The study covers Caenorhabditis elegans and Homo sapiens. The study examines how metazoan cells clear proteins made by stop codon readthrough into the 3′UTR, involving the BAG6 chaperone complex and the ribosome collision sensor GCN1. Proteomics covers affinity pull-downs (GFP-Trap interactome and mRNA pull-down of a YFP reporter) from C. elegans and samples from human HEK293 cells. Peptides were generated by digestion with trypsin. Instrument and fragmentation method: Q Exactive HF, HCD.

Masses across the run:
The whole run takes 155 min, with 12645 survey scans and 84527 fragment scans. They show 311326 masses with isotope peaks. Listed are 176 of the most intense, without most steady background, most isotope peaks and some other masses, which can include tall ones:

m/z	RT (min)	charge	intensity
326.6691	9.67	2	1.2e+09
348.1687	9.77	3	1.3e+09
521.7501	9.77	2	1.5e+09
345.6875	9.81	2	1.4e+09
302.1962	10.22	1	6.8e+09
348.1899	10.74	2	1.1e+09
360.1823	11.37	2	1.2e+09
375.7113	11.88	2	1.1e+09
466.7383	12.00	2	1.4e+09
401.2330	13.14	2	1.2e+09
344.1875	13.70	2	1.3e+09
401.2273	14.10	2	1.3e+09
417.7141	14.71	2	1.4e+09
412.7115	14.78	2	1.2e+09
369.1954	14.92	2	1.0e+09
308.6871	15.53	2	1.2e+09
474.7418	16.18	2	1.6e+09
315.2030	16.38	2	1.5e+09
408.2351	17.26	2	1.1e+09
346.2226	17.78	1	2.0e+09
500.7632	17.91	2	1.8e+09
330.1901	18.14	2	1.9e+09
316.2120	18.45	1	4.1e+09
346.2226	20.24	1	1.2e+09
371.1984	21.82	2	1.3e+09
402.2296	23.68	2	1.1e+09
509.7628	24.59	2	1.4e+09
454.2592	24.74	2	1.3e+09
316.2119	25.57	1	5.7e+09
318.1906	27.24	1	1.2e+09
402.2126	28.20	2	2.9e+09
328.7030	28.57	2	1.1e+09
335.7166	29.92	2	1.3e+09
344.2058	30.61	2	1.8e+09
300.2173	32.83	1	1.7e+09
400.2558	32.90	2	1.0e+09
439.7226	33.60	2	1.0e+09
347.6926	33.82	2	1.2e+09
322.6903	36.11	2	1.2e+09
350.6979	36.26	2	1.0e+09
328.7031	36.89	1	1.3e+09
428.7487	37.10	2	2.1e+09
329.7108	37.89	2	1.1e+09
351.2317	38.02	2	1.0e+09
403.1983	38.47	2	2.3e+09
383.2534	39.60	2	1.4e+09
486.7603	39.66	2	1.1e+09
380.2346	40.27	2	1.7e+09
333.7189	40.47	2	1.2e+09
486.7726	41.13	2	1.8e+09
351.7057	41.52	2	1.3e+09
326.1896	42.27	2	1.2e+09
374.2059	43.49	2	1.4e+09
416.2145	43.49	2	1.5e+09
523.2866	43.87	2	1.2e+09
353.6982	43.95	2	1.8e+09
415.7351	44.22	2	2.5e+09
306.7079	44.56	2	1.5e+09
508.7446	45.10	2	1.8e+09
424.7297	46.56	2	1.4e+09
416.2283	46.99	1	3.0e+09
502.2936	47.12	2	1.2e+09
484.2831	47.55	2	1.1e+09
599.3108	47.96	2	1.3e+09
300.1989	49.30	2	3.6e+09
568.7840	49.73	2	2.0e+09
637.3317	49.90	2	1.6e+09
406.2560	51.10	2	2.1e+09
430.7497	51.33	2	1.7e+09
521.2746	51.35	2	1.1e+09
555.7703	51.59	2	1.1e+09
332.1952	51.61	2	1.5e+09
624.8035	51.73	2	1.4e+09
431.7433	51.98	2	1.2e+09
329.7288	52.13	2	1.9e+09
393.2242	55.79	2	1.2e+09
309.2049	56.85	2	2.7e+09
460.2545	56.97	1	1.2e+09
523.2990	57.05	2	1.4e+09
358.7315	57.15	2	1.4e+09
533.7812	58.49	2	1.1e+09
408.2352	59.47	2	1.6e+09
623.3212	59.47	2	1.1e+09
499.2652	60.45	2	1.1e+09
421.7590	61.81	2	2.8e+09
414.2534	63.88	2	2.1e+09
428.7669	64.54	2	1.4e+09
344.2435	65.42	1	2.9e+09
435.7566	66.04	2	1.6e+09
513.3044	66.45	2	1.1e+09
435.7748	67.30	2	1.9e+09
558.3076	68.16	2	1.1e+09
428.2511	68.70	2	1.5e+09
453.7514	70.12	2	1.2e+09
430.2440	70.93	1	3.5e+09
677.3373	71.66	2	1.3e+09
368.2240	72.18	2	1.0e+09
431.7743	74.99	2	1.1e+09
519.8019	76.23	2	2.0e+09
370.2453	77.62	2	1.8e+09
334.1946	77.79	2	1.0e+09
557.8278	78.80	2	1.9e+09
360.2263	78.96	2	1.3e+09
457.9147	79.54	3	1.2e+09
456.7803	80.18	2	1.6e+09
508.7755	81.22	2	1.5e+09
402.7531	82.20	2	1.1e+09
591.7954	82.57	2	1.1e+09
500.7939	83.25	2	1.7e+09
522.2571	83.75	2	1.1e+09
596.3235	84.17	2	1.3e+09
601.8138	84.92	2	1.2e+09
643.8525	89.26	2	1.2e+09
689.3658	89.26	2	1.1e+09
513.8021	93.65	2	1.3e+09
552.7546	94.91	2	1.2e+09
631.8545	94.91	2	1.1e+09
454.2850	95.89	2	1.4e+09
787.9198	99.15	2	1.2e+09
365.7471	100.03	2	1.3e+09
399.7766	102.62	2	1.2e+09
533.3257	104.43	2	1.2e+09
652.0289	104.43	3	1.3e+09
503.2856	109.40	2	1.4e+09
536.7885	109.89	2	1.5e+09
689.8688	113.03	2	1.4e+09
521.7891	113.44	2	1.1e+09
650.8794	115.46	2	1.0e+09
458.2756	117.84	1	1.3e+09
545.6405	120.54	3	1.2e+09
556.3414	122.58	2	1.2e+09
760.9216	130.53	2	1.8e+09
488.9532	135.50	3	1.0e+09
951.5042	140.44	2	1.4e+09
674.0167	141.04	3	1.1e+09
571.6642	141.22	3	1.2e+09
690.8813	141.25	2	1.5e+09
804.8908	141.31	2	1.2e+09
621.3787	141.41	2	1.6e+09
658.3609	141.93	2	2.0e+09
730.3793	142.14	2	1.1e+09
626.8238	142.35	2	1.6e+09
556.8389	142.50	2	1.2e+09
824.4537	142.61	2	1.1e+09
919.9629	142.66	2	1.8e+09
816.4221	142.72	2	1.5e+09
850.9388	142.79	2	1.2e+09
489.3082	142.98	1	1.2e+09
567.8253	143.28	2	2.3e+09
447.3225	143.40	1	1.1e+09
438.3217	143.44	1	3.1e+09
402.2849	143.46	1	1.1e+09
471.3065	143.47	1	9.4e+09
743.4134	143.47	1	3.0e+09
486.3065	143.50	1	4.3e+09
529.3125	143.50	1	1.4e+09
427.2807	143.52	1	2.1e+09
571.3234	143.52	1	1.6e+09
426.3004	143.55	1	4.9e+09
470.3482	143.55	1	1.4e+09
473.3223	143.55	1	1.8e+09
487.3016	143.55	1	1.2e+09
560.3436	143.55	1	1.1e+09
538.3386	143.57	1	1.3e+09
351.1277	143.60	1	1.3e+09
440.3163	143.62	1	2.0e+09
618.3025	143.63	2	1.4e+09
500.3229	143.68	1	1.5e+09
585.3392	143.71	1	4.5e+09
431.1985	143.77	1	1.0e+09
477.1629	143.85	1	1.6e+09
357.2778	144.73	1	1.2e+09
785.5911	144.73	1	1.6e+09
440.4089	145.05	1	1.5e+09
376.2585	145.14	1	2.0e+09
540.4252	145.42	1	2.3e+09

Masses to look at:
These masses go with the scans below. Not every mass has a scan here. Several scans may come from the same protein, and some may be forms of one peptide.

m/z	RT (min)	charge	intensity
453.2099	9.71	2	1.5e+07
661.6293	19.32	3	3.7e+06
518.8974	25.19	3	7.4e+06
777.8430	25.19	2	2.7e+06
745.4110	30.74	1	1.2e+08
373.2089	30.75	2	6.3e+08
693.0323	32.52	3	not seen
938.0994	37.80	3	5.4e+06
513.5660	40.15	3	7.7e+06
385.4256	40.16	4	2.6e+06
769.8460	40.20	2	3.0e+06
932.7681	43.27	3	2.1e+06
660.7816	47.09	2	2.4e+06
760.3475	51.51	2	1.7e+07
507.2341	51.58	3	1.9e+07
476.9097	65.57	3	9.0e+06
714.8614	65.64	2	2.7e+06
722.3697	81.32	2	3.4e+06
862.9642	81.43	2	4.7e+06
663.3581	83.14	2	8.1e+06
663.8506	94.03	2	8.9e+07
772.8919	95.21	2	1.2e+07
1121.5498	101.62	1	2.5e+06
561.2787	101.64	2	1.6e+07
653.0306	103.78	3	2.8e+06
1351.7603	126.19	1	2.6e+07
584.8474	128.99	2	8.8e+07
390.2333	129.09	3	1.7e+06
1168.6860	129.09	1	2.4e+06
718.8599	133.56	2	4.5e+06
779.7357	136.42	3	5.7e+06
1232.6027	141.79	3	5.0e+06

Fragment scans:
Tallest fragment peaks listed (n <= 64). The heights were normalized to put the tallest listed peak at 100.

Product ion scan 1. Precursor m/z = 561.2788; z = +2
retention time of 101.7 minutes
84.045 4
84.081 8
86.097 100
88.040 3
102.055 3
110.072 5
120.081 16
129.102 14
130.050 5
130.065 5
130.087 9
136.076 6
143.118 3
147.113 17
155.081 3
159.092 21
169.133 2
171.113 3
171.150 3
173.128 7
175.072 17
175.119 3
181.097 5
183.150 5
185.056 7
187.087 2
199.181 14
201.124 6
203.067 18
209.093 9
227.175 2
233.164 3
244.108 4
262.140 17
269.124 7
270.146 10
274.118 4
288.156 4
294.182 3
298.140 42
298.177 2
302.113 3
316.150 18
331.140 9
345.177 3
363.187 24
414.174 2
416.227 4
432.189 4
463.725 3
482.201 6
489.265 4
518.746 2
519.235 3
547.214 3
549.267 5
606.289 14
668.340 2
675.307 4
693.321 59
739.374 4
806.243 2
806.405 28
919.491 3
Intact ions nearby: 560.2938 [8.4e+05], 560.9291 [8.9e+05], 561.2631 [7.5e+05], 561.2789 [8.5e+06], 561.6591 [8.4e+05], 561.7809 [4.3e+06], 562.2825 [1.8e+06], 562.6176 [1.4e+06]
Putative IDs:
* DSLISGWTDK | 0.99
Ions assigned:
- immonium K-NH3, 84.081
- immonium L/I, 86.097
- a1, 88.040
- y1-H2O, 129.102
- y1-NH3, 130.087
- y1, 147.113
- immonium W, 159.092
- internal-SL-CO, 173.128
- a2, 175.072
- b2-H2O, 185.056
- internal-LI-CO, 199.181
- internal-SL, 201.124
- b2, 203.067
- internal-LI, 227.175
- internal-GW, 244.108
- y2, 262.140
- a3, 288.156
- b3-H2O, 298.140
- b3, 316.150
- internal-SGW, 331.140
- y3-H2O, 345.177
- y3, 363.187
- internal-SGWT, 432.189
- y4, 549.267
- y5, 606.289
- y6-H2O, 675.307
- y6, 693.321
- y7, 806.405
- y8, 919.491

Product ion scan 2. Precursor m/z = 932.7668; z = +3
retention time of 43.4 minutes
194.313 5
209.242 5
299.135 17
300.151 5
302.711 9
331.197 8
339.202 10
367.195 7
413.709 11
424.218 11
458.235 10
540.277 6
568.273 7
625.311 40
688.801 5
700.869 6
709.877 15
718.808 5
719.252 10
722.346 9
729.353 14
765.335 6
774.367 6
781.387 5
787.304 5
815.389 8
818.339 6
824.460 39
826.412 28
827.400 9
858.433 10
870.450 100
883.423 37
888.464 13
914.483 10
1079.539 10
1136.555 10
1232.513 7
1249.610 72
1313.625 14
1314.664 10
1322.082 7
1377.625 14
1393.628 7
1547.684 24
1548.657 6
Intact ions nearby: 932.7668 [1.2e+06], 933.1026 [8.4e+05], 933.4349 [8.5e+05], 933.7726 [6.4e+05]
Putative IDs:
* GPP[Oxidation]GPDGKP[Oxidation]GADGNP[Oxidation]GQP[Oxidation]GPVGPP[Oxidation]GTPGER | 0.30
* GP[Oxidation]PGPDGKP[Oxidation]GADGNP[Oxidation]GQP[Oxidation]GPVGPP[Oxidation]GTPGER | 0.05
* none of these | 0.65
Too few site-determining ions to place the modification firmly.
Ions assigned, assuming the first:
- internal-P[Oxidation]GQ, 299.135
- internal-P[Oxidation]GPV, 367.195
- y8^2, 413.709
- internal-P[Oxidation]GPVG, 424.218
- y4, 458.235
- y11^2, 540.277
- internal-P[Oxidation]GPDGK, 568.273
- y13^2, 625.311
- b8, 722.346
- y7, 729.353
- b17-H2O^2, 765.335
- y16^2, 774.367
- y8, 826.412
- y9, 883.423
- y11, 1079.539
- y12, 1136.555
- b14-NH3, 1232.513
- y13, 1249.610
- b17, 1547.684

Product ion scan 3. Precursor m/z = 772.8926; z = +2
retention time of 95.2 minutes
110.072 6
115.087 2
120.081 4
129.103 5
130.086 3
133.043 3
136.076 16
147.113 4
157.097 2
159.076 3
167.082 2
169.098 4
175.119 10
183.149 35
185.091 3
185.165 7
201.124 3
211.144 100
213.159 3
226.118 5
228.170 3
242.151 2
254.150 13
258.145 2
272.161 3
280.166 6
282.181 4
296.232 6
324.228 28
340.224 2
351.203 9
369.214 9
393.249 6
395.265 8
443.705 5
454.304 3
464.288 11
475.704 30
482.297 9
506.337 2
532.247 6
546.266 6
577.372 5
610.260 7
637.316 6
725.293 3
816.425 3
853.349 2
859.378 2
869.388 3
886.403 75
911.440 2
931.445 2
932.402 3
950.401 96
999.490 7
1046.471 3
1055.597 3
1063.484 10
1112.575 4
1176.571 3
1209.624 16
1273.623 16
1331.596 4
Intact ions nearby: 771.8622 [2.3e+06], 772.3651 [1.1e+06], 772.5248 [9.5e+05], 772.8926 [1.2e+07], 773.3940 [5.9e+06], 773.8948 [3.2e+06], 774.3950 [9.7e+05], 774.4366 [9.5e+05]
Putative IDs:
* ASIPLIPQDM[Oxidation]SGGSR | 0.99
Ions assigned:
- b2, 159.076
- y1, 175.119
- b3-H2O, 254.150
- b3, 272.161
- internal-IPL, 324.228
- b4-H2O, 351.203
- b4, 369.214
- y9-CH4SO^2, 443.705
- a5, 454.304
- b5-H2O, 464.288
- y9^2, 475.704
- b5, 482.297
- y10^2, 532.247
- y6-CH4SO, 546.266
- b6-H2O, 577.372
- y6, 610.260
- y12^2, 637.316
- y7, 725.293
- y8, 853.349
- y9-CH4SO, 886.403
- y9, 950.401
- y10-CH4SO, 999.490
- y10, 1063.484
- y11-CH4SO, 1112.575
- y11, 1176.571
- y12-CH4SO, 1209.624
- y12, 1273.623

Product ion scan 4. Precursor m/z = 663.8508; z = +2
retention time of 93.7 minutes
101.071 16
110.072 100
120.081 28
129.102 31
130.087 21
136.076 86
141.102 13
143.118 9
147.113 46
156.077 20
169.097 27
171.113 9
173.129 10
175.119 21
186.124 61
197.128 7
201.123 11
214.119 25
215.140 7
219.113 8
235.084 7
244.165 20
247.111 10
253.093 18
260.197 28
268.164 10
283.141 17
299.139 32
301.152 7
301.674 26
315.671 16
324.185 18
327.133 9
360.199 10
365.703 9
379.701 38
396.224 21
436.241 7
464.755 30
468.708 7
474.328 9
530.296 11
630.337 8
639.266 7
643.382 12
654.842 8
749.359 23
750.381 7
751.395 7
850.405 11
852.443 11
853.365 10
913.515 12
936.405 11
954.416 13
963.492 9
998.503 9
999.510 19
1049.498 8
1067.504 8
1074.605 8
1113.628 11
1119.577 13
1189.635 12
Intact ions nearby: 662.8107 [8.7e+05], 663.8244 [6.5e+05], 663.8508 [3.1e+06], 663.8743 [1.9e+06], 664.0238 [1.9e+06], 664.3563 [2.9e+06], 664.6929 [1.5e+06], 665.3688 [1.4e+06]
Putative IDs:
* HN[Deamidated]GDLTVDTIIK | 0.99
Ions assigned:
- immonium H, 110.072
- y1-H2O, 129.102
- y1-NH3, 130.087
- y1, 147.113
- b2-H2O, 235.084
- b2, 253.093
- y2, 260.197
- b9-H2O^2, 468.708
- y4, 474.328
- precursor-H2O^2, 654.842
- b8, 853.365
- b9-H2O, 936.405
- b9, 954.416
- b10-H2O, 1049.498
- b10, 1067.504
- y10, 1074.605
- y11, 1189.635

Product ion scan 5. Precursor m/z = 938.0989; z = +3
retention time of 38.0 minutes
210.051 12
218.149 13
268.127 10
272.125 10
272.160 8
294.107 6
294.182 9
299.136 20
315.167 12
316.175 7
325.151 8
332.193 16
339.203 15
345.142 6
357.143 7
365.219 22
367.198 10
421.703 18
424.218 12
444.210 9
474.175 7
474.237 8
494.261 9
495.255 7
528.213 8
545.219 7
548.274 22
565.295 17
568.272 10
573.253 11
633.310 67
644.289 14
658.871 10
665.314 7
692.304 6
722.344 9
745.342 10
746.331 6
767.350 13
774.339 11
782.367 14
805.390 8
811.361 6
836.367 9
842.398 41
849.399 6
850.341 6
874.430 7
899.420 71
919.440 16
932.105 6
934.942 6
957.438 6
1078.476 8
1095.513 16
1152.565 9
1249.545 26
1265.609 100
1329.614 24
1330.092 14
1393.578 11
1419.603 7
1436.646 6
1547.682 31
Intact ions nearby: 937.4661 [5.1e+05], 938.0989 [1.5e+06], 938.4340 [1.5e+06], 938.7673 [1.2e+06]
Putative IDs:
* GPP[Oxidation]GPDGKP[Oxidation]GADGNP[Oxidation]GQP[Oxidation]GPVGPP[Oxidation]GTP[Oxidation]GER | 0.35
* none of these | 0.65
Ions assigned:
- b3, 268.127
- internal-P[Oxidation]GT, 272.125
- internal-P[Oxidation]GQ, 299.136
- b4, 325.151
- internal-P[Oxidation]GAD, 357.143
- internal-P[Oxidation]GPV, 367.198
- y8^2, 421.703
- internal-P[Oxidation]GPVG, 424.218
- y4, 474.237
- y11^2, 548.274
- y12-NH3^2, 568.272
- y13^2, 633.310
- b8, 722.344
- y7, 745.342
- b17^2, 774.339
- y16^2, 782.367
- y8, 842.398
- y9, 899.420
- b21^2, 957.438
- b12, 1078.476
- y12, 1152.565
- b14, 1249.545
- y13, 1265.609
- y28^2, 1329.614
- b16, 1419.603
- b17, 1547.682

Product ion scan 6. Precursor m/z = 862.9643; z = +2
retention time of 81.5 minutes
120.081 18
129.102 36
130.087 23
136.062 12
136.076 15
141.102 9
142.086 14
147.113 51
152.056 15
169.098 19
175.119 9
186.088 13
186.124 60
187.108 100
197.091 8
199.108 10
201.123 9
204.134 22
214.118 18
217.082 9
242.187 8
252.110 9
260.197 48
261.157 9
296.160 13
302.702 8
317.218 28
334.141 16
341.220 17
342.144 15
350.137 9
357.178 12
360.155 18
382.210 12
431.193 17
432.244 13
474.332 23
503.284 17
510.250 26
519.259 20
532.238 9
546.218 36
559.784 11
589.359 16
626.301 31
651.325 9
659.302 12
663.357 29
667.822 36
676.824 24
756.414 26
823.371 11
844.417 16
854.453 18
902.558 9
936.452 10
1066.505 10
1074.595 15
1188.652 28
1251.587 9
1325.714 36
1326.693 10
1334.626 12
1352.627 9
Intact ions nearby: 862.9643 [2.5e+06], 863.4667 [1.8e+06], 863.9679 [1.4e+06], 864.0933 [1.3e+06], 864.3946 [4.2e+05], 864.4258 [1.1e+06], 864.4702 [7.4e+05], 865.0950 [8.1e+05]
Against scan 4, this peptide measures about 398.23 Da heavier. Shared peaks include scan 4's y1, y2, y4 and y10. Shifted by that mass: scan 4's b2 to 651.325 (b5 here), b8 to 1251.587 (b11 here), b9 to 1352.627 (b12 here).
Putative IDs:
* NVK[Carboxymethyl]HNGDLTVDTIIK | 0.75
* none of these | 0.25
Ions assigned:
- y1-H2O, 129.102
- y1-NH3, 130.087
- y1, 147.113
- a2, 186.124
- b2-NH3, 197.091
- internal-TV, 201.123
- b2, 214.118
- internal-DT, 217.082
- y2-H2O, 242.187
- internal-HN, 252.110
- y2, 260.197
- b3-H2O, 382.210
- y4, 474.332
- b9-H2O^2, 510.250
- b9^2, 519.259
- b10-H2O^2, 559.784
- y5, 589.359
- b11^2, 626.301
- b5, 651.325
- y12^2, 663.357
- b12-H2O^2, 667.822
- b12^2, 676.824
- y13^2, 756.414
- b7, 823.371
- precursor-NH3^2, 854.453
- y8, 902.558
- b8, 936.452
- y10, 1074.595
- y11, 1188.652
- b11, 1251.587
- y12, 1325.714
- b12-H2O, 1334.626
- b12, 1352.627

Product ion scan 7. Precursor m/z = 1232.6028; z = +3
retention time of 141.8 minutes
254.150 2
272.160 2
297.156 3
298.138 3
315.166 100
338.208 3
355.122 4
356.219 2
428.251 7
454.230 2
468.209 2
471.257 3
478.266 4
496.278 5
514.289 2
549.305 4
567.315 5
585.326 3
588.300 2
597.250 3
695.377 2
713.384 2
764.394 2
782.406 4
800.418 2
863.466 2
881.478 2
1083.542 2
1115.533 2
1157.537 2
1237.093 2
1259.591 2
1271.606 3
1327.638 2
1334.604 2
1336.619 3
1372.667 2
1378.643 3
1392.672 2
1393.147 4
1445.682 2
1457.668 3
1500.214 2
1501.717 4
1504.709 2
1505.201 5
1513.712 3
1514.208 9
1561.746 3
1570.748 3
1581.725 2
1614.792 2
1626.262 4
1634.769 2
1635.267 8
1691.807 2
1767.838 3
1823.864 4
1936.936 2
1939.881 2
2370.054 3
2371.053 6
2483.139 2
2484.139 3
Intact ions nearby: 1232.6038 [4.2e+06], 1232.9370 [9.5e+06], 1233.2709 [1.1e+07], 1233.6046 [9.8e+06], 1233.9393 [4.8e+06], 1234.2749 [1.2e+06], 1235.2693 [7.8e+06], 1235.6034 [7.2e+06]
Putative IDs: no peptide assigned

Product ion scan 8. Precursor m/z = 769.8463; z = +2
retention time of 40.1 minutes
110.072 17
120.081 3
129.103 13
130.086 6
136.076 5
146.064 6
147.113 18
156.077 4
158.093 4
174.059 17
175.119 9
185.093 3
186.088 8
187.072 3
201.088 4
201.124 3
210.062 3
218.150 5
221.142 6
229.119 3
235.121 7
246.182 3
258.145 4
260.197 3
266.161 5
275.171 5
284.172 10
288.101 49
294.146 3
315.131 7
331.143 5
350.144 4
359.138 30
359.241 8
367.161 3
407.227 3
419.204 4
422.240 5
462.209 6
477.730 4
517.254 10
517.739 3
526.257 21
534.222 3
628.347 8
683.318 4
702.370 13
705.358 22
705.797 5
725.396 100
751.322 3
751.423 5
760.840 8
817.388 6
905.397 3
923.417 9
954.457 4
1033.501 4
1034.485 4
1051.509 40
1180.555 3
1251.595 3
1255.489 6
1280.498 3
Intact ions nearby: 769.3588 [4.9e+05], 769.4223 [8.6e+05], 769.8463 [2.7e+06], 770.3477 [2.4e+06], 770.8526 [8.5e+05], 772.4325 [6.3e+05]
Putative IDs:
* [Acetyl]-MNAEPHDFRDHK | 0.99
Ions assigned:
- immonium H, 110.072
- immonium F, 120.081
- y1-H2O, 129.103
- y1-NH3, 130.086
- a1, 146.064
- y1, 147.113
- internal-NA-CO, 158.093
- b1, 174.059
- internal-NA, 186.088
- internal-AE, 201.088
- internal-PH, 235.121
- y2-H2O, 266.161
- y2, 284.172
- b2, 288.101
- internal-NAE, 315.131
- a3, 331.143
- internal-PHD, 350.144
- b3, 359.138
- internal-DFR, 419.204
- y7^2, 477.730
- y8-H2O^2, 517.254
- y8-NH3^2, 517.739
- y8^2, 526.257
- y11^2, 683.318
- y5, 702.370
- precursor-H2O^2, 760.840
- y6, 817.388
- y7, 954.457
- y8-H2O, 1033.501
- y8-NH3, 1034.485
- y8, 1051.509
- y9, 1180.555
- y10, 1251.595

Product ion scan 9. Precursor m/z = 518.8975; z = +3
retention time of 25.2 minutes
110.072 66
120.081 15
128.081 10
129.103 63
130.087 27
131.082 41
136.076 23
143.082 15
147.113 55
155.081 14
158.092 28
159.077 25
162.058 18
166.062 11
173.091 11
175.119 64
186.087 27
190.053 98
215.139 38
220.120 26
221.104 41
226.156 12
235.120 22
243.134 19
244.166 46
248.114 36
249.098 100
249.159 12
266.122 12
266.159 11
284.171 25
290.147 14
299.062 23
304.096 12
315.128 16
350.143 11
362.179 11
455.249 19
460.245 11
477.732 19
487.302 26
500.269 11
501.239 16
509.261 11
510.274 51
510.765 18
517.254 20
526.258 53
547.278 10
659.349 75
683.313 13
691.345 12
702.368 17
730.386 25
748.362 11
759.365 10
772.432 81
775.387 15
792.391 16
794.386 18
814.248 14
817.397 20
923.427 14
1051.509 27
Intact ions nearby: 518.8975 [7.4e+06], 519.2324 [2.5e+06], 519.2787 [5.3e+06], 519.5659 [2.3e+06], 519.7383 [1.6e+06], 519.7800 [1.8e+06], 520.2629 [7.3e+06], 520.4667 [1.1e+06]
Compared with scan 8, the neutral mass is about 15.99 Da heavier. Recurring here: scan 8's y1, y2, y5, y6, y7^2, y8, y8^2 and y11^2. Moved by the same mass: that scan's b1 to 190.053, b2 to 304.096.
Putative IDs:
* [Acetyl]-M[Oxidation]NAEPHDFRDHK | 0.99
Ions assigned:
- immonium H, 110.072
- immonium F, 120.081
- y1-H2O, 129.103
- y1-NH3, 130.087
- y1, 147.113
- a1, 162.058
- b1, 190.053
- y2-H2O, 266.159
- y2, 284.171
- b2, 304.096
- internal-NAE, 315.128
- internal-PHD, 350.143
- y7^2, 477.732
- y8-H2O^2, 517.254
- y8^2, 526.258
- y11^2, 683.313
- y5, 702.368
- y6, 817.397
- y8, 1051.509

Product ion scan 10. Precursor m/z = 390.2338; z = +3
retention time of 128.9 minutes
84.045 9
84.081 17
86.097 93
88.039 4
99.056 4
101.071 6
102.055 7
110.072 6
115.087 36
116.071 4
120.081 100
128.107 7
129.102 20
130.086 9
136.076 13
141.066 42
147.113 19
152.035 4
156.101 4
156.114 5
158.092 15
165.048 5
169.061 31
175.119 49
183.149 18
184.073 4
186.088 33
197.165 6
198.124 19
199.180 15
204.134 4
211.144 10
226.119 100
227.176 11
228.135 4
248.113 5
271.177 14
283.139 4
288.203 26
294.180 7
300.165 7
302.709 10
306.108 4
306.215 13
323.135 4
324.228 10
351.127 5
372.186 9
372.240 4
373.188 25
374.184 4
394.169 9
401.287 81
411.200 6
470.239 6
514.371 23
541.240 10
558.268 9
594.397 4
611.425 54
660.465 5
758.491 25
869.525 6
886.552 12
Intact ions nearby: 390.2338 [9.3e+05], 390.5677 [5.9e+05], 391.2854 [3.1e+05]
Putative IDs:
* ANPQFPILIR | 0.99
Ions assigned:
- immonium Q-NH3, 84.045
- immonium L/I, 86.097
- immonium Q, 101.071
- immonium F, 120.081
- a2, 158.092
- b2-NH3, 169.061
- y1, 175.119
- internal-PI-CO, 183.149
- b2, 186.088
- internal-PQ-CO, 198.124
- internal-IL-CO, 199.180
- internal-PI, 211.144
- internal-PQ, 226.119
- internal-IL, 227.176
- y2-NH3, 271.177
- b3, 283.139
- y2, 288.203
- y5^2, 306.215
- internal-PIL, 324.228
- internal-PQF, 373.188
- b4-NH3, 394.169
- y3, 401.287
- b4, 411.200
- internal-PQFP, 470.239
- y4, 514.371
- b5-NH3, 541.240
- b5, 558.268
- y5-NH3, 594.397
- y5, 611.425
- y6, 758.491
- y7-NH3, 869.525
- y7, 886.552

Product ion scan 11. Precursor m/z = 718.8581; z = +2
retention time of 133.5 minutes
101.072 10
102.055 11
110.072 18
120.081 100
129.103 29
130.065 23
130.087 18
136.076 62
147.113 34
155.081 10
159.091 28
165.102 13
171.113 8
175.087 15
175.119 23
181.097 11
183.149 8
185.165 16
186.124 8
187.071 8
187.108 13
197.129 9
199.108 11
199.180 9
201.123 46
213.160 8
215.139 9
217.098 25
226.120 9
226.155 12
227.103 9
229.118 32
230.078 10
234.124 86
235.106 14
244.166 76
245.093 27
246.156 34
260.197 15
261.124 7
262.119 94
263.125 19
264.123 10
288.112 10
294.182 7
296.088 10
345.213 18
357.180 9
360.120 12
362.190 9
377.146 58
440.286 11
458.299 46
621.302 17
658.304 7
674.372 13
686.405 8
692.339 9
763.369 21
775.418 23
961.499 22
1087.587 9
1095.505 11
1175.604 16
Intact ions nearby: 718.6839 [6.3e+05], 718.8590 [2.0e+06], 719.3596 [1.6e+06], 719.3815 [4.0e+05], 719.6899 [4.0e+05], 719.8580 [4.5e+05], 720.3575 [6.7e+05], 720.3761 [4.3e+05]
Putative IDs:
* NFDVWTTDLTPK | 0.99
Ions assigned:
- immonium F, 120.081
- y1-H2O, 129.103
- y1-NH3, 130.087
- y1, 147.113
- immonium W, 159.091
- internal-TP-CO, 171.113
- internal-TP-H2O, 181.097
- internal-LT-H2O, 197.129
- internal-TP, 199.108
- internal-DL-CO, 201.123
- internal-LT, 215.139
- y2-H2O, 226.155
- internal-DL, 229.118
- a2, 234.124
- y2, 244.166
- b2-NH3, 245.093
- b2, 262.119
- y3, 345.213
- b3-NH3, 360.120
- b3, 377.146
- y4-H2O, 440.286
- y4, 458.299
- y6, 674.372
- y7, 775.418
- y8, 961.499
- y10, 1175.604

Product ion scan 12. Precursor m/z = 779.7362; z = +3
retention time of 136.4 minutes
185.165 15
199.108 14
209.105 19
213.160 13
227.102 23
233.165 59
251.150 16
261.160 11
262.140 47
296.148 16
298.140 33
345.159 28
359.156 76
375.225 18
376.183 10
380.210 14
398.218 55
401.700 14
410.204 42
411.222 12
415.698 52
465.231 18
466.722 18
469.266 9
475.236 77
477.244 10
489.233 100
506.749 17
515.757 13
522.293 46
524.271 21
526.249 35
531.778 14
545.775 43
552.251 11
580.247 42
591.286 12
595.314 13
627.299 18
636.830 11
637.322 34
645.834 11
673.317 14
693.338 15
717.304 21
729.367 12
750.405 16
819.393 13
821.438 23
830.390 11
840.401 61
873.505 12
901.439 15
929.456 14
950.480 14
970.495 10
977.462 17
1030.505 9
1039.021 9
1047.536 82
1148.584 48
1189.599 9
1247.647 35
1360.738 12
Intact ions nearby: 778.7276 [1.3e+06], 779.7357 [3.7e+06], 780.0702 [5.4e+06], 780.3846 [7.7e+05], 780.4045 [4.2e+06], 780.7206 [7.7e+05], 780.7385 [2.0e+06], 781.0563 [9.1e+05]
Putative IDs:
* FIHAENQHLVTPEALDFLDK | 0.99
Ions assigned:
- internal-LV-CO, 185.165
- internal-TP, 199.108
- internal-HA, 209.105
- internal-LV, 213.160
- internal-PE, 227.102
- a2, 233.165
- internal-IH, 251.150
- b2, 261.160
- y2, 262.140
- internal-PEA, 298.140
- y3, 375.225
- b3-H2O, 380.210
- b3, 398.218
- y7^2, 411.222
- b8^2, 489.233
- y9-NH3^2, 515.757
- y4, 522.293
- y9^2, 524.271
- internal-PEALD, 526.249
- b9^2, 545.775
- b10^2, 595.314
- b11-H2O^2, 636.830
- y5, 637.322
- b11^2, 645.834
- internal-PEALDF, 673.317
- y6, 750.405
- y7, 821.438
- b7, 840.401
- y8, 950.480
- y17^2, 970.495
- b8, 977.462
- y9-NH3, 1030.505
- y18^2, 1039.021
- y9, 1047.536
- y10, 1148.584
- y11, 1247.647
- y12, 1360.738

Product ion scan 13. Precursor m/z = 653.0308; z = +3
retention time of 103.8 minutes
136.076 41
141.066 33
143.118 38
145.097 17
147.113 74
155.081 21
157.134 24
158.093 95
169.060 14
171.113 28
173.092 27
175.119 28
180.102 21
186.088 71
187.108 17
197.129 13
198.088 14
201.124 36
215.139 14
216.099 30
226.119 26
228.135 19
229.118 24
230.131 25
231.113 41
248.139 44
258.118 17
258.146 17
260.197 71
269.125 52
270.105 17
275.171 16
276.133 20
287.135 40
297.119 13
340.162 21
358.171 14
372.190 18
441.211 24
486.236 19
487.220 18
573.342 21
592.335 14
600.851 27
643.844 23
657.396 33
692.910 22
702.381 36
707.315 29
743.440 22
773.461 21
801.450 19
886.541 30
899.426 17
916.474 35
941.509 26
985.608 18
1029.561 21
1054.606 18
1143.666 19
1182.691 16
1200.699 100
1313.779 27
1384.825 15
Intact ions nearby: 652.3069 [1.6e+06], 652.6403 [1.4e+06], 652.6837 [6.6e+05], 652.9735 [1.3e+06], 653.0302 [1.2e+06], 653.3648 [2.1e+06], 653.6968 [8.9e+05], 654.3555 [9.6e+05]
Putative IDs:
* NATNATAIGGTVIIREDLK | 0.98
Ions assigned:
- internal-IG-CO, 143.118
- internal-AT-CO, 145.097
- y1, 147.113
- internal-AT-H2O, 155.081
- a2, 158.093
- b2-NH3, 169.060
- internal-IG, 171.113
- internal-AT, 173.092
- b2, 186.088
- internal-TN-H2O, 198.088
- internal-TV, 201.124
- internal-TN, 216.099
- internal-IGG, 228.135
- internal-DL, 229.118
- internal-GTV, 258.146
- y2, 260.197
- b3-H2O, 269.125
- b3-NH3, 270.105
- b3, 287.135
- internal-ATNA, 358.171
- y11-NH3^2, 592.335
- y11^2, 600.851
- y12^2, 657.396
- y13^2, 692.910
- y14^2, 743.440
- y6, 773.461
- y7, 886.541
- y8, 985.608
- y10, 1143.666
- y11-H2O, 1182.691
- y11, 1200.699
- y12, 1313.779
- y13, 1384.825

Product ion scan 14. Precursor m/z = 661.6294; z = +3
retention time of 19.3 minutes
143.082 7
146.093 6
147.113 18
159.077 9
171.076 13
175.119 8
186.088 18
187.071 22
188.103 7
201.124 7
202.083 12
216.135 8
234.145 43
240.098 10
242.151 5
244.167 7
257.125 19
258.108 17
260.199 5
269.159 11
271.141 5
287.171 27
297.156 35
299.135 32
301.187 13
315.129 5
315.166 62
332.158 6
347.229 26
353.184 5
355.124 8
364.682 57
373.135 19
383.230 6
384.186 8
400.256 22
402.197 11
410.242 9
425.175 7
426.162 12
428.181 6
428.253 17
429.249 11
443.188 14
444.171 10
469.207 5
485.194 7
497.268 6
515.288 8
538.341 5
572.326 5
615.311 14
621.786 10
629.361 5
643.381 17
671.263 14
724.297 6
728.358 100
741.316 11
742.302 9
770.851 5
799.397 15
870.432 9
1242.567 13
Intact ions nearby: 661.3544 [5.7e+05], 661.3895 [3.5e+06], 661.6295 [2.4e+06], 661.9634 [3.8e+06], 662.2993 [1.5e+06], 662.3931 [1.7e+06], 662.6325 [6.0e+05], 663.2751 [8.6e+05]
Putative IDs:
* GEAGQP[Oxidation]GQP[Oxidation]GSDAAP[Oxidation]GEQGPK | 0.70
* none of these | 0.30
Ions assigned:
- internal-AA, 143.082
- y1, 147.113
- a2, 159.077
- internal-P[Oxidation]G, 171.076
- internal-GQ, 186.088
- b2, 187.071
- b3-H2O, 240.098
- y2, 244.167
- internal-AGQ, 257.125
- b3, 258.108
- internal-GQP[Oxidation], 299.135
- y3, 301.187
- b4, 315.129
- y7^2, 364.682
- internal-P[Oxidation]GSD, 373.135
- b5-H2O, 425.175
- b5-NH3, 426.162
- internal-P[Oxidation]GEQ, 428.181
- y4, 429.249
- b5, 443.188
- internal-P[Oxidation]GSDA, 444.171
- internal-P[Oxidation]GQP[Oxidation]G, 469.207
- y6, 615.311
- y13^2, 621.786
- b8-NH3, 724.297
- y7, 728.358
- b8, 741.316
- y16^2, 770.851
- y8, 799.397
- y9, 870.432
- y13, 1242.567

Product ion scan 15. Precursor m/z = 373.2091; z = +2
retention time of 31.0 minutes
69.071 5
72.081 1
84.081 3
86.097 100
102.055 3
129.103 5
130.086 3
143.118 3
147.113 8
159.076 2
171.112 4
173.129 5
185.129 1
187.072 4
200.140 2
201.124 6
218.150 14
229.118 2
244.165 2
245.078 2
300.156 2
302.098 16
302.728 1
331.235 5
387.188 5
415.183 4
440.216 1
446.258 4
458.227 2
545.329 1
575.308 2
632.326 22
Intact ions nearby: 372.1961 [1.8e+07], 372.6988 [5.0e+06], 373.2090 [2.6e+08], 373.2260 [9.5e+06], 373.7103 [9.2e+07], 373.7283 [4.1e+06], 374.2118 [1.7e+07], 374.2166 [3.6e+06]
Putative IDs:
* IGEDIAK | 0.90
Ions assigned:
- immonium K-NH3, 84.081
- immonium L/I, 86.097
- immonium E, 102.055
- y1-H2O, 129.103
- y1-NH3, 130.086
- a2, 143.118
- y1, 147.113
- internal-GE-CO, 159.076
- b2, 171.112
- internal-IA, 185.129
- internal-GE, 187.072
- y2-H2O, 200.140
- y2-NH3, 201.124
- y2, 218.150
- internal-DI, 229.118
- internal-ED, 245.078
- b3, 300.156
- internal-GED, 302.098
- y3, 331.235
- a4, 387.188
- b4, 415.183
- y4, 446.258
- y5, 575.308
- y6, 632.326

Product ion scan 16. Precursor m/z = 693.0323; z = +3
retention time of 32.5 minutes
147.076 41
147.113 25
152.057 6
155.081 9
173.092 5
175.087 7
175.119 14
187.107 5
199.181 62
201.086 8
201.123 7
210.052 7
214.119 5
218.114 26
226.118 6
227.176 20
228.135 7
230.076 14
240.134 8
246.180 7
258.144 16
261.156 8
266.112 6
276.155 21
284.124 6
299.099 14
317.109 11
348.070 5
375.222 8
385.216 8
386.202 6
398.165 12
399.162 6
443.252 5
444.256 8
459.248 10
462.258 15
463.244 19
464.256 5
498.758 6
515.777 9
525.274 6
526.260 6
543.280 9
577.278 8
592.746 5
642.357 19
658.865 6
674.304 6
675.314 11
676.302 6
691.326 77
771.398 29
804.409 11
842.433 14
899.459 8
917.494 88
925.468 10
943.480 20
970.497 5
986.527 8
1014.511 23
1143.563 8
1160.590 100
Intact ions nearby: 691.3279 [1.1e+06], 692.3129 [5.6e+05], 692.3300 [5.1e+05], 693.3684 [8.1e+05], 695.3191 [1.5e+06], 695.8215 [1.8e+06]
Putative IDs: no confident match

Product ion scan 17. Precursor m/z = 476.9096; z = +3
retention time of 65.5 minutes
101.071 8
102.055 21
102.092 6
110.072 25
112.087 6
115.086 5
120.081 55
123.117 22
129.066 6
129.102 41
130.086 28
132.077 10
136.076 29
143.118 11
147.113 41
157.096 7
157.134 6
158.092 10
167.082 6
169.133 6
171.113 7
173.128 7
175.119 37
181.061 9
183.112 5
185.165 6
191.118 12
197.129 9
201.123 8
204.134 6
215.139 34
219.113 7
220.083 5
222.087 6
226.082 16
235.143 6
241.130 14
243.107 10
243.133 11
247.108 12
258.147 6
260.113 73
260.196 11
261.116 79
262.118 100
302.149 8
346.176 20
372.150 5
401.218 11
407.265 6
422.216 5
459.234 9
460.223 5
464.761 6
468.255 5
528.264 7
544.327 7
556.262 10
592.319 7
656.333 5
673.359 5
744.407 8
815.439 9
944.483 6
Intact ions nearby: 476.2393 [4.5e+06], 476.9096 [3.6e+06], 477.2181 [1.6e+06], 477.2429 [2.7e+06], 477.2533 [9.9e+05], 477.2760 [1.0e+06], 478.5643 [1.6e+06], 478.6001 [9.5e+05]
Putative IDs:
* LENQEAAEHFLK | 0.99
Ions assigned:
- immonium Q, 101.071
- immonium E, 102.055
- immonium H, 110.072
- immonium F, 120.081
- y1-H2O, 129.102
- y1-NH3, 130.086
- y1, 147.113
- y3^2, 204.134
- a2, 215.139
- b2, 243.133
- y2, 260.196
- internal-ENQ, 372.150
- y3, 407.265
- y9-NH3^2, 528.264
- y4, 544.327
- y5-NH3, 656.333
- y5, 673.359
- y6, 744.407
- y7, 815.439
- y8, 944.483

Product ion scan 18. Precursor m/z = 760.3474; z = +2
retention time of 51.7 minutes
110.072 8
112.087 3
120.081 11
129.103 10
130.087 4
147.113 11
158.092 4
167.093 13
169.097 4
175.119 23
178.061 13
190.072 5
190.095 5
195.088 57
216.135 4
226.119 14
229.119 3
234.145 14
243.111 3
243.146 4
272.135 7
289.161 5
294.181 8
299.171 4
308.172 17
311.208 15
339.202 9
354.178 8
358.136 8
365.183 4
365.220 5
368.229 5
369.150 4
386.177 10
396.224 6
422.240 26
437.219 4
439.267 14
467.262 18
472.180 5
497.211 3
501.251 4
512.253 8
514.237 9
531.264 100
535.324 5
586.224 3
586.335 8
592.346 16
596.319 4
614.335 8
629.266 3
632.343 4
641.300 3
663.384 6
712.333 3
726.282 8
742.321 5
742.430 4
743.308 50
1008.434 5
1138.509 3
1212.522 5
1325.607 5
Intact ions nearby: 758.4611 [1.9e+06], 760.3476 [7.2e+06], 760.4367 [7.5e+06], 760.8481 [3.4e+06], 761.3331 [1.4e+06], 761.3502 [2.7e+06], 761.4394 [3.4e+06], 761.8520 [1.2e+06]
Putative IDs:
* GHLEQNEAEFMSK | 0.99
Ions assigned:
- immonium H, 110.072
- immonium F, 120.081
- y1-H2O, 129.103
- y1-NH3, 130.087
- y1, 147.113
- a2, 167.093
- b2, 195.088
- y2-H2O, 216.135
- y2, 234.145
- b3, 308.172
- y3, 365.183
- b4, 437.219
- y4, 512.253
- y5, 641.300
- y6, 712.333
- b9, 1008.434
- y10, 1212.522
- y11, 1325.607

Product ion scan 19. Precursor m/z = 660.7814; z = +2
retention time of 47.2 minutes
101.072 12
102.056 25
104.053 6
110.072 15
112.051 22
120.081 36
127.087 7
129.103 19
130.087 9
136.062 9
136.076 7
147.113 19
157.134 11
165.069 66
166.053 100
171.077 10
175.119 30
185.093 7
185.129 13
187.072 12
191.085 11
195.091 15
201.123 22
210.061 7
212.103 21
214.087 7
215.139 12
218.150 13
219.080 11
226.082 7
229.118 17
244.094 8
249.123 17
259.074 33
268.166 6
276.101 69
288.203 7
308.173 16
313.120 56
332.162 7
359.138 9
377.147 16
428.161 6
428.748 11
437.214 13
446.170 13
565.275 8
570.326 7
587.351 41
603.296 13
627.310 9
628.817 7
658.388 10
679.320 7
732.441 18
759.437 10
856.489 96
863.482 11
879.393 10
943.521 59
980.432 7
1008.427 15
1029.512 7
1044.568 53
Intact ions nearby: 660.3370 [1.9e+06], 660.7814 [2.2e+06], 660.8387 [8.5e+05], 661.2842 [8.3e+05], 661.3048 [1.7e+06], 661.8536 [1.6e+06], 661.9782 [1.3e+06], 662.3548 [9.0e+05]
Against scan 18, this peptide measures about 199.13 Da lighter. Shared peaks include scan 18's b2, b3, b4 and b9. Moved by the same mass: scan 18's y3 to 166.053 (y1 here), y4 to 313.120 (y2 here).
Putative IDs:
* GHLEQNEAEFM[Oxidation] | 0.99
Ions assigned:
- immonium Q, 101.072
- immonium E, 102.056
- immonium M, 104.053
- immonium H, 110.072
- immonium F, 120.081
- y1, 166.053
- b2, 195.091
- y2-CH4SO, 249.123
- b3, 308.173
- y2, 313.120
- b4, 437.214
- b5, 565.275
- b6, 679.320
- b8, 879.393
- b9, 1008.427

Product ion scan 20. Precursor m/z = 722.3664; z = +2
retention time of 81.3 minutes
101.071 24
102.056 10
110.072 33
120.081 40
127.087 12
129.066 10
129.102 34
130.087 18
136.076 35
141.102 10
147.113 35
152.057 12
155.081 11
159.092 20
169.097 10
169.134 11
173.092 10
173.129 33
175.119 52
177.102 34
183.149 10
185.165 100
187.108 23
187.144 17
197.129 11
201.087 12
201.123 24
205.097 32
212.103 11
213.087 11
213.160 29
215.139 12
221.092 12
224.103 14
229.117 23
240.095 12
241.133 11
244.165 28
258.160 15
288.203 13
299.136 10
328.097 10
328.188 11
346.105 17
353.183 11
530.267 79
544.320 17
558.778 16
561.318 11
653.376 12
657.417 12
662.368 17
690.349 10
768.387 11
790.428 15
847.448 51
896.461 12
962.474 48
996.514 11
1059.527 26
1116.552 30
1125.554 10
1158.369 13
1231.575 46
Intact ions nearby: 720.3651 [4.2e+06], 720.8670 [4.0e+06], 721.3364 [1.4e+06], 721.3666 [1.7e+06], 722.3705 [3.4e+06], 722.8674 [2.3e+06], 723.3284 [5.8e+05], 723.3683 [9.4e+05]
Putative IDs:
* IVDGPN[Deamidated]GQTC[Carbamidomethyl]ILR | 0.99
Ions assigned:
- immonium Q, 101.071
- y1, 175.119
- a2, 185.165
- b2, 213.160
- y2, 288.203
- b3, 328.188
- y9^2, 530.267
- y10^2, 558.778
- y4, 561.318
- y5, 662.368
- y6, 790.428
- y7, 847.448
- y8, 962.474
- y9, 1059.527
- y10, 1116.552
- y11, 1231.575

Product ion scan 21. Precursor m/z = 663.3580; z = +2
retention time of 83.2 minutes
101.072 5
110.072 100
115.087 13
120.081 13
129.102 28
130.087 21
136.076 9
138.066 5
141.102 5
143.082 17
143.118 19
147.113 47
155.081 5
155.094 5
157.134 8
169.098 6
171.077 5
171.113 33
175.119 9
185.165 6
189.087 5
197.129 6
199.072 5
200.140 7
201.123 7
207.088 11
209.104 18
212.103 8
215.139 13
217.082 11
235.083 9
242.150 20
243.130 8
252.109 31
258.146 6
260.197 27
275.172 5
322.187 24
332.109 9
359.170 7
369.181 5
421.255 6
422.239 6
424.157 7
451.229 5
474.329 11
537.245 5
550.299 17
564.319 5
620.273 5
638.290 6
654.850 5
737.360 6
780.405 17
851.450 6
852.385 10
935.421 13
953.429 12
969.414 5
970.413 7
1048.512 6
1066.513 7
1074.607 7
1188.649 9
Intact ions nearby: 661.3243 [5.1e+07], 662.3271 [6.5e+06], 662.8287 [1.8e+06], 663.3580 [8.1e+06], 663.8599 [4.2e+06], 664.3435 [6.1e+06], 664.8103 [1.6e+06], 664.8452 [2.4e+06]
Against scan 4, the neutral mass is about 0.99 Da lighter. Shared peaks include that scan's y1, y2, y4 and y10. Shifted by that mass: scan 4's b2 to 252.109, b8 to 852.385, b9 to 953.429, b10 to 1066.513, y11 to 1188.649.
Putative IDs:
* HNGDLTVDTIIK | 0.99
Ions assigned:
- immonium H, 110.072
- y1-H2O, 129.102
- y1-NH3, 130.087
- y1, 147.113
- internal-DT-CO, 189.087
- internal-LT-H2O, 197.129
- internal-DT-H2O, 199.072
- internal-TV, 201.123
- internal-LT, 215.139
- internal-DT, 217.082
- b2-NH3, 235.083
- b2, 252.109
- y2, 260.197
- b7^2, 369.181
- b4, 424.157
- y4, 474.329
- b5, 537.245
- b6-H2O, 620.273
- b6, 638.290
- precursor-NH3^2, 654.850
- b7, 737.360
- b8, 852.385
- b9-H2O, 935.421
- b9, 953.429
- b10-H2O, 1048.512
- b10, 1066.513
- y10, 1074.607
- y11, 1188.649

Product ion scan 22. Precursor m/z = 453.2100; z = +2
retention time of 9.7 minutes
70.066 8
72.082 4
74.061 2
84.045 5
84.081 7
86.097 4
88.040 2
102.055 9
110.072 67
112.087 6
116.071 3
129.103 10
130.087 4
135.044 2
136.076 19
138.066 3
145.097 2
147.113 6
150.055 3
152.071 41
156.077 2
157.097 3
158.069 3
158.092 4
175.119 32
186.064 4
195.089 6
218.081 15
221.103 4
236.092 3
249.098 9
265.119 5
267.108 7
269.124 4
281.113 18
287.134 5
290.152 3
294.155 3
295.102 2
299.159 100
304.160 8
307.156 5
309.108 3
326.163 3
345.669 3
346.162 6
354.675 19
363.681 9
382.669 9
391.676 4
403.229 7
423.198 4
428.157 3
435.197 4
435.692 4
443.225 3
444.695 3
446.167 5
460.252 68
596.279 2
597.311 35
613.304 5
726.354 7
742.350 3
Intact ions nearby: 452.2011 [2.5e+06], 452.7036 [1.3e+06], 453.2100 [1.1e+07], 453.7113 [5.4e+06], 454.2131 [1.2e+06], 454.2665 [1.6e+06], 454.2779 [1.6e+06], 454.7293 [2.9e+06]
Putative IDs: unassigned

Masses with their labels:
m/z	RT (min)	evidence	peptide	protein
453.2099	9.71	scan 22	unassigned	-
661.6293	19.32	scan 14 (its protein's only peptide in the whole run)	GEAGQP[Oxidation]GQP[Oxidation]GSDAAP[Oxidation]GEQGPK (uncertain)	dpy-13, if the peptide is right (rests on one peptide)
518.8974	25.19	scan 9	[Acetyl]-M[Oxidation]NAEPHDFRDHK	HIG1 domain-containing protein (O01257)
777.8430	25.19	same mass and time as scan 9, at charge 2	[Acetyl]-M[Oxidation]NAEPHDFRDHK	HIG1 domain-containing protein (O01257)
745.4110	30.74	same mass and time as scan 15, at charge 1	IGEDIAK	rpl-12
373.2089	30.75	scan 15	IGEDIAK	rpl-12
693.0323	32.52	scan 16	unassigned	-
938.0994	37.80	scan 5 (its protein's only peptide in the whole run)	GPP[Oxidation]GPDGKP[Oxidation]GADGNP[Oxidation]GQP[Oxidation]GPVGPP[Oxidation]GTP[Oxidation]GER (only a guess)	dpy-13, if the peptide is right (rests on one peptide)
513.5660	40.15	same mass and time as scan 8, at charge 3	[Acetyl]-MNAEPHDFRDHK	HIG1 domain-containing protein (O01257)
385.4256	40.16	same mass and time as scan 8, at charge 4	[Acetyl]-MNAEPHDFRDHK	HIG1 domain-containing protein (O01257)
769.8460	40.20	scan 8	[Acetyl]-MNAEPHDFRDHK	HIG1 domain-containing protein (O01257)
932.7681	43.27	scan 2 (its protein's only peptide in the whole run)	GPP[Oxidation]GPDGKP[Oxidation]GADGNP[Oxidation]GQP[Oxidation]GPVGPP[Oxidation]GTPGER (only a guess)	dpy-13, if the peptide is right (rests on one peptide)
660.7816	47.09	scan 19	GHLEQNEAEFM[Oxidation]	pmt-2
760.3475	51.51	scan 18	GHLEQNEAEFMSK	pmt-2
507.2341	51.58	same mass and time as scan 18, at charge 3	GHLEQNEAEFMSK	pmt-2
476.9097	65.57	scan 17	LENQEAAEHFLK	Y39B6A.33
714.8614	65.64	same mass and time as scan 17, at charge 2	LENQEAAEHFLK	Y39B6A.33
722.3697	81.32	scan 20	IVDGPN[Deamidated]GQTC[Carbamidomethyl]ILR	clp-1
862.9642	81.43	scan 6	NVK[Carboxymethyl]HNGDLTVDTIIK (uncertain)	rpl-12, if the peptide is right
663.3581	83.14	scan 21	HNGDLTVDTIIK	rpl-12
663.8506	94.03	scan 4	HN[Deamidated]GDLTVDTIIK	rpl-12
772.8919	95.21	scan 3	ASIPLIPQDM[Oxidation]SGGSR	HIG1 domain-containing protein (O01257)
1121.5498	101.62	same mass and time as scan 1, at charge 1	DSLISGWTDK	pmt-2
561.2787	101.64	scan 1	DSLISGWTDK	pmt-2
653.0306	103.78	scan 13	NATNATAIGGTVIIREDLK	pmt-2
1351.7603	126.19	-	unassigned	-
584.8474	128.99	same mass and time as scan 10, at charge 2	ANPQFPILIR	ndua-2
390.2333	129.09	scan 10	ANPQFPILIR	ndua-2
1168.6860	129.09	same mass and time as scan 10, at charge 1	ANPQFPILIR	ndua-2
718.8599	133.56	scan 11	NFDVWTTDLTPK	Y39B6A.33
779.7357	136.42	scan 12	FIHAENQHLVTPEALDFLDK	kin-3
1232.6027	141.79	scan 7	unassigned	-

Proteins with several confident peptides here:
- Scans 1, 13, 18 and 19: 4 peptides of Phosphoethanolamine N-methyltransferase 2 (pmt-2, Q22993). These scans cover residues 90-108, 387-399 and 406-415 of its 437 residues.
- Scans 3, 8 and 9: 2 peptides of HIG1 domain-containing protein (CELE_T20D3.6, O01257). These scans cover residues 1-12 and 26-40 of its 144 residues.
- Scans 4, 15 and 21: 2 peptides of Large ribosomal subunit protein uL11 (rpl-12, P61866). These scans cover residues 42-48 and 100-111 of its 165 residues. Scan 6 may belong here too.
- Scans 11 and 17: 2 peptides of Ribosome biogenesis protein NOP53 (Y39B6A.33, Q9NEU5). These scans cover residues 133-144 and 150-161 of its 438 residues.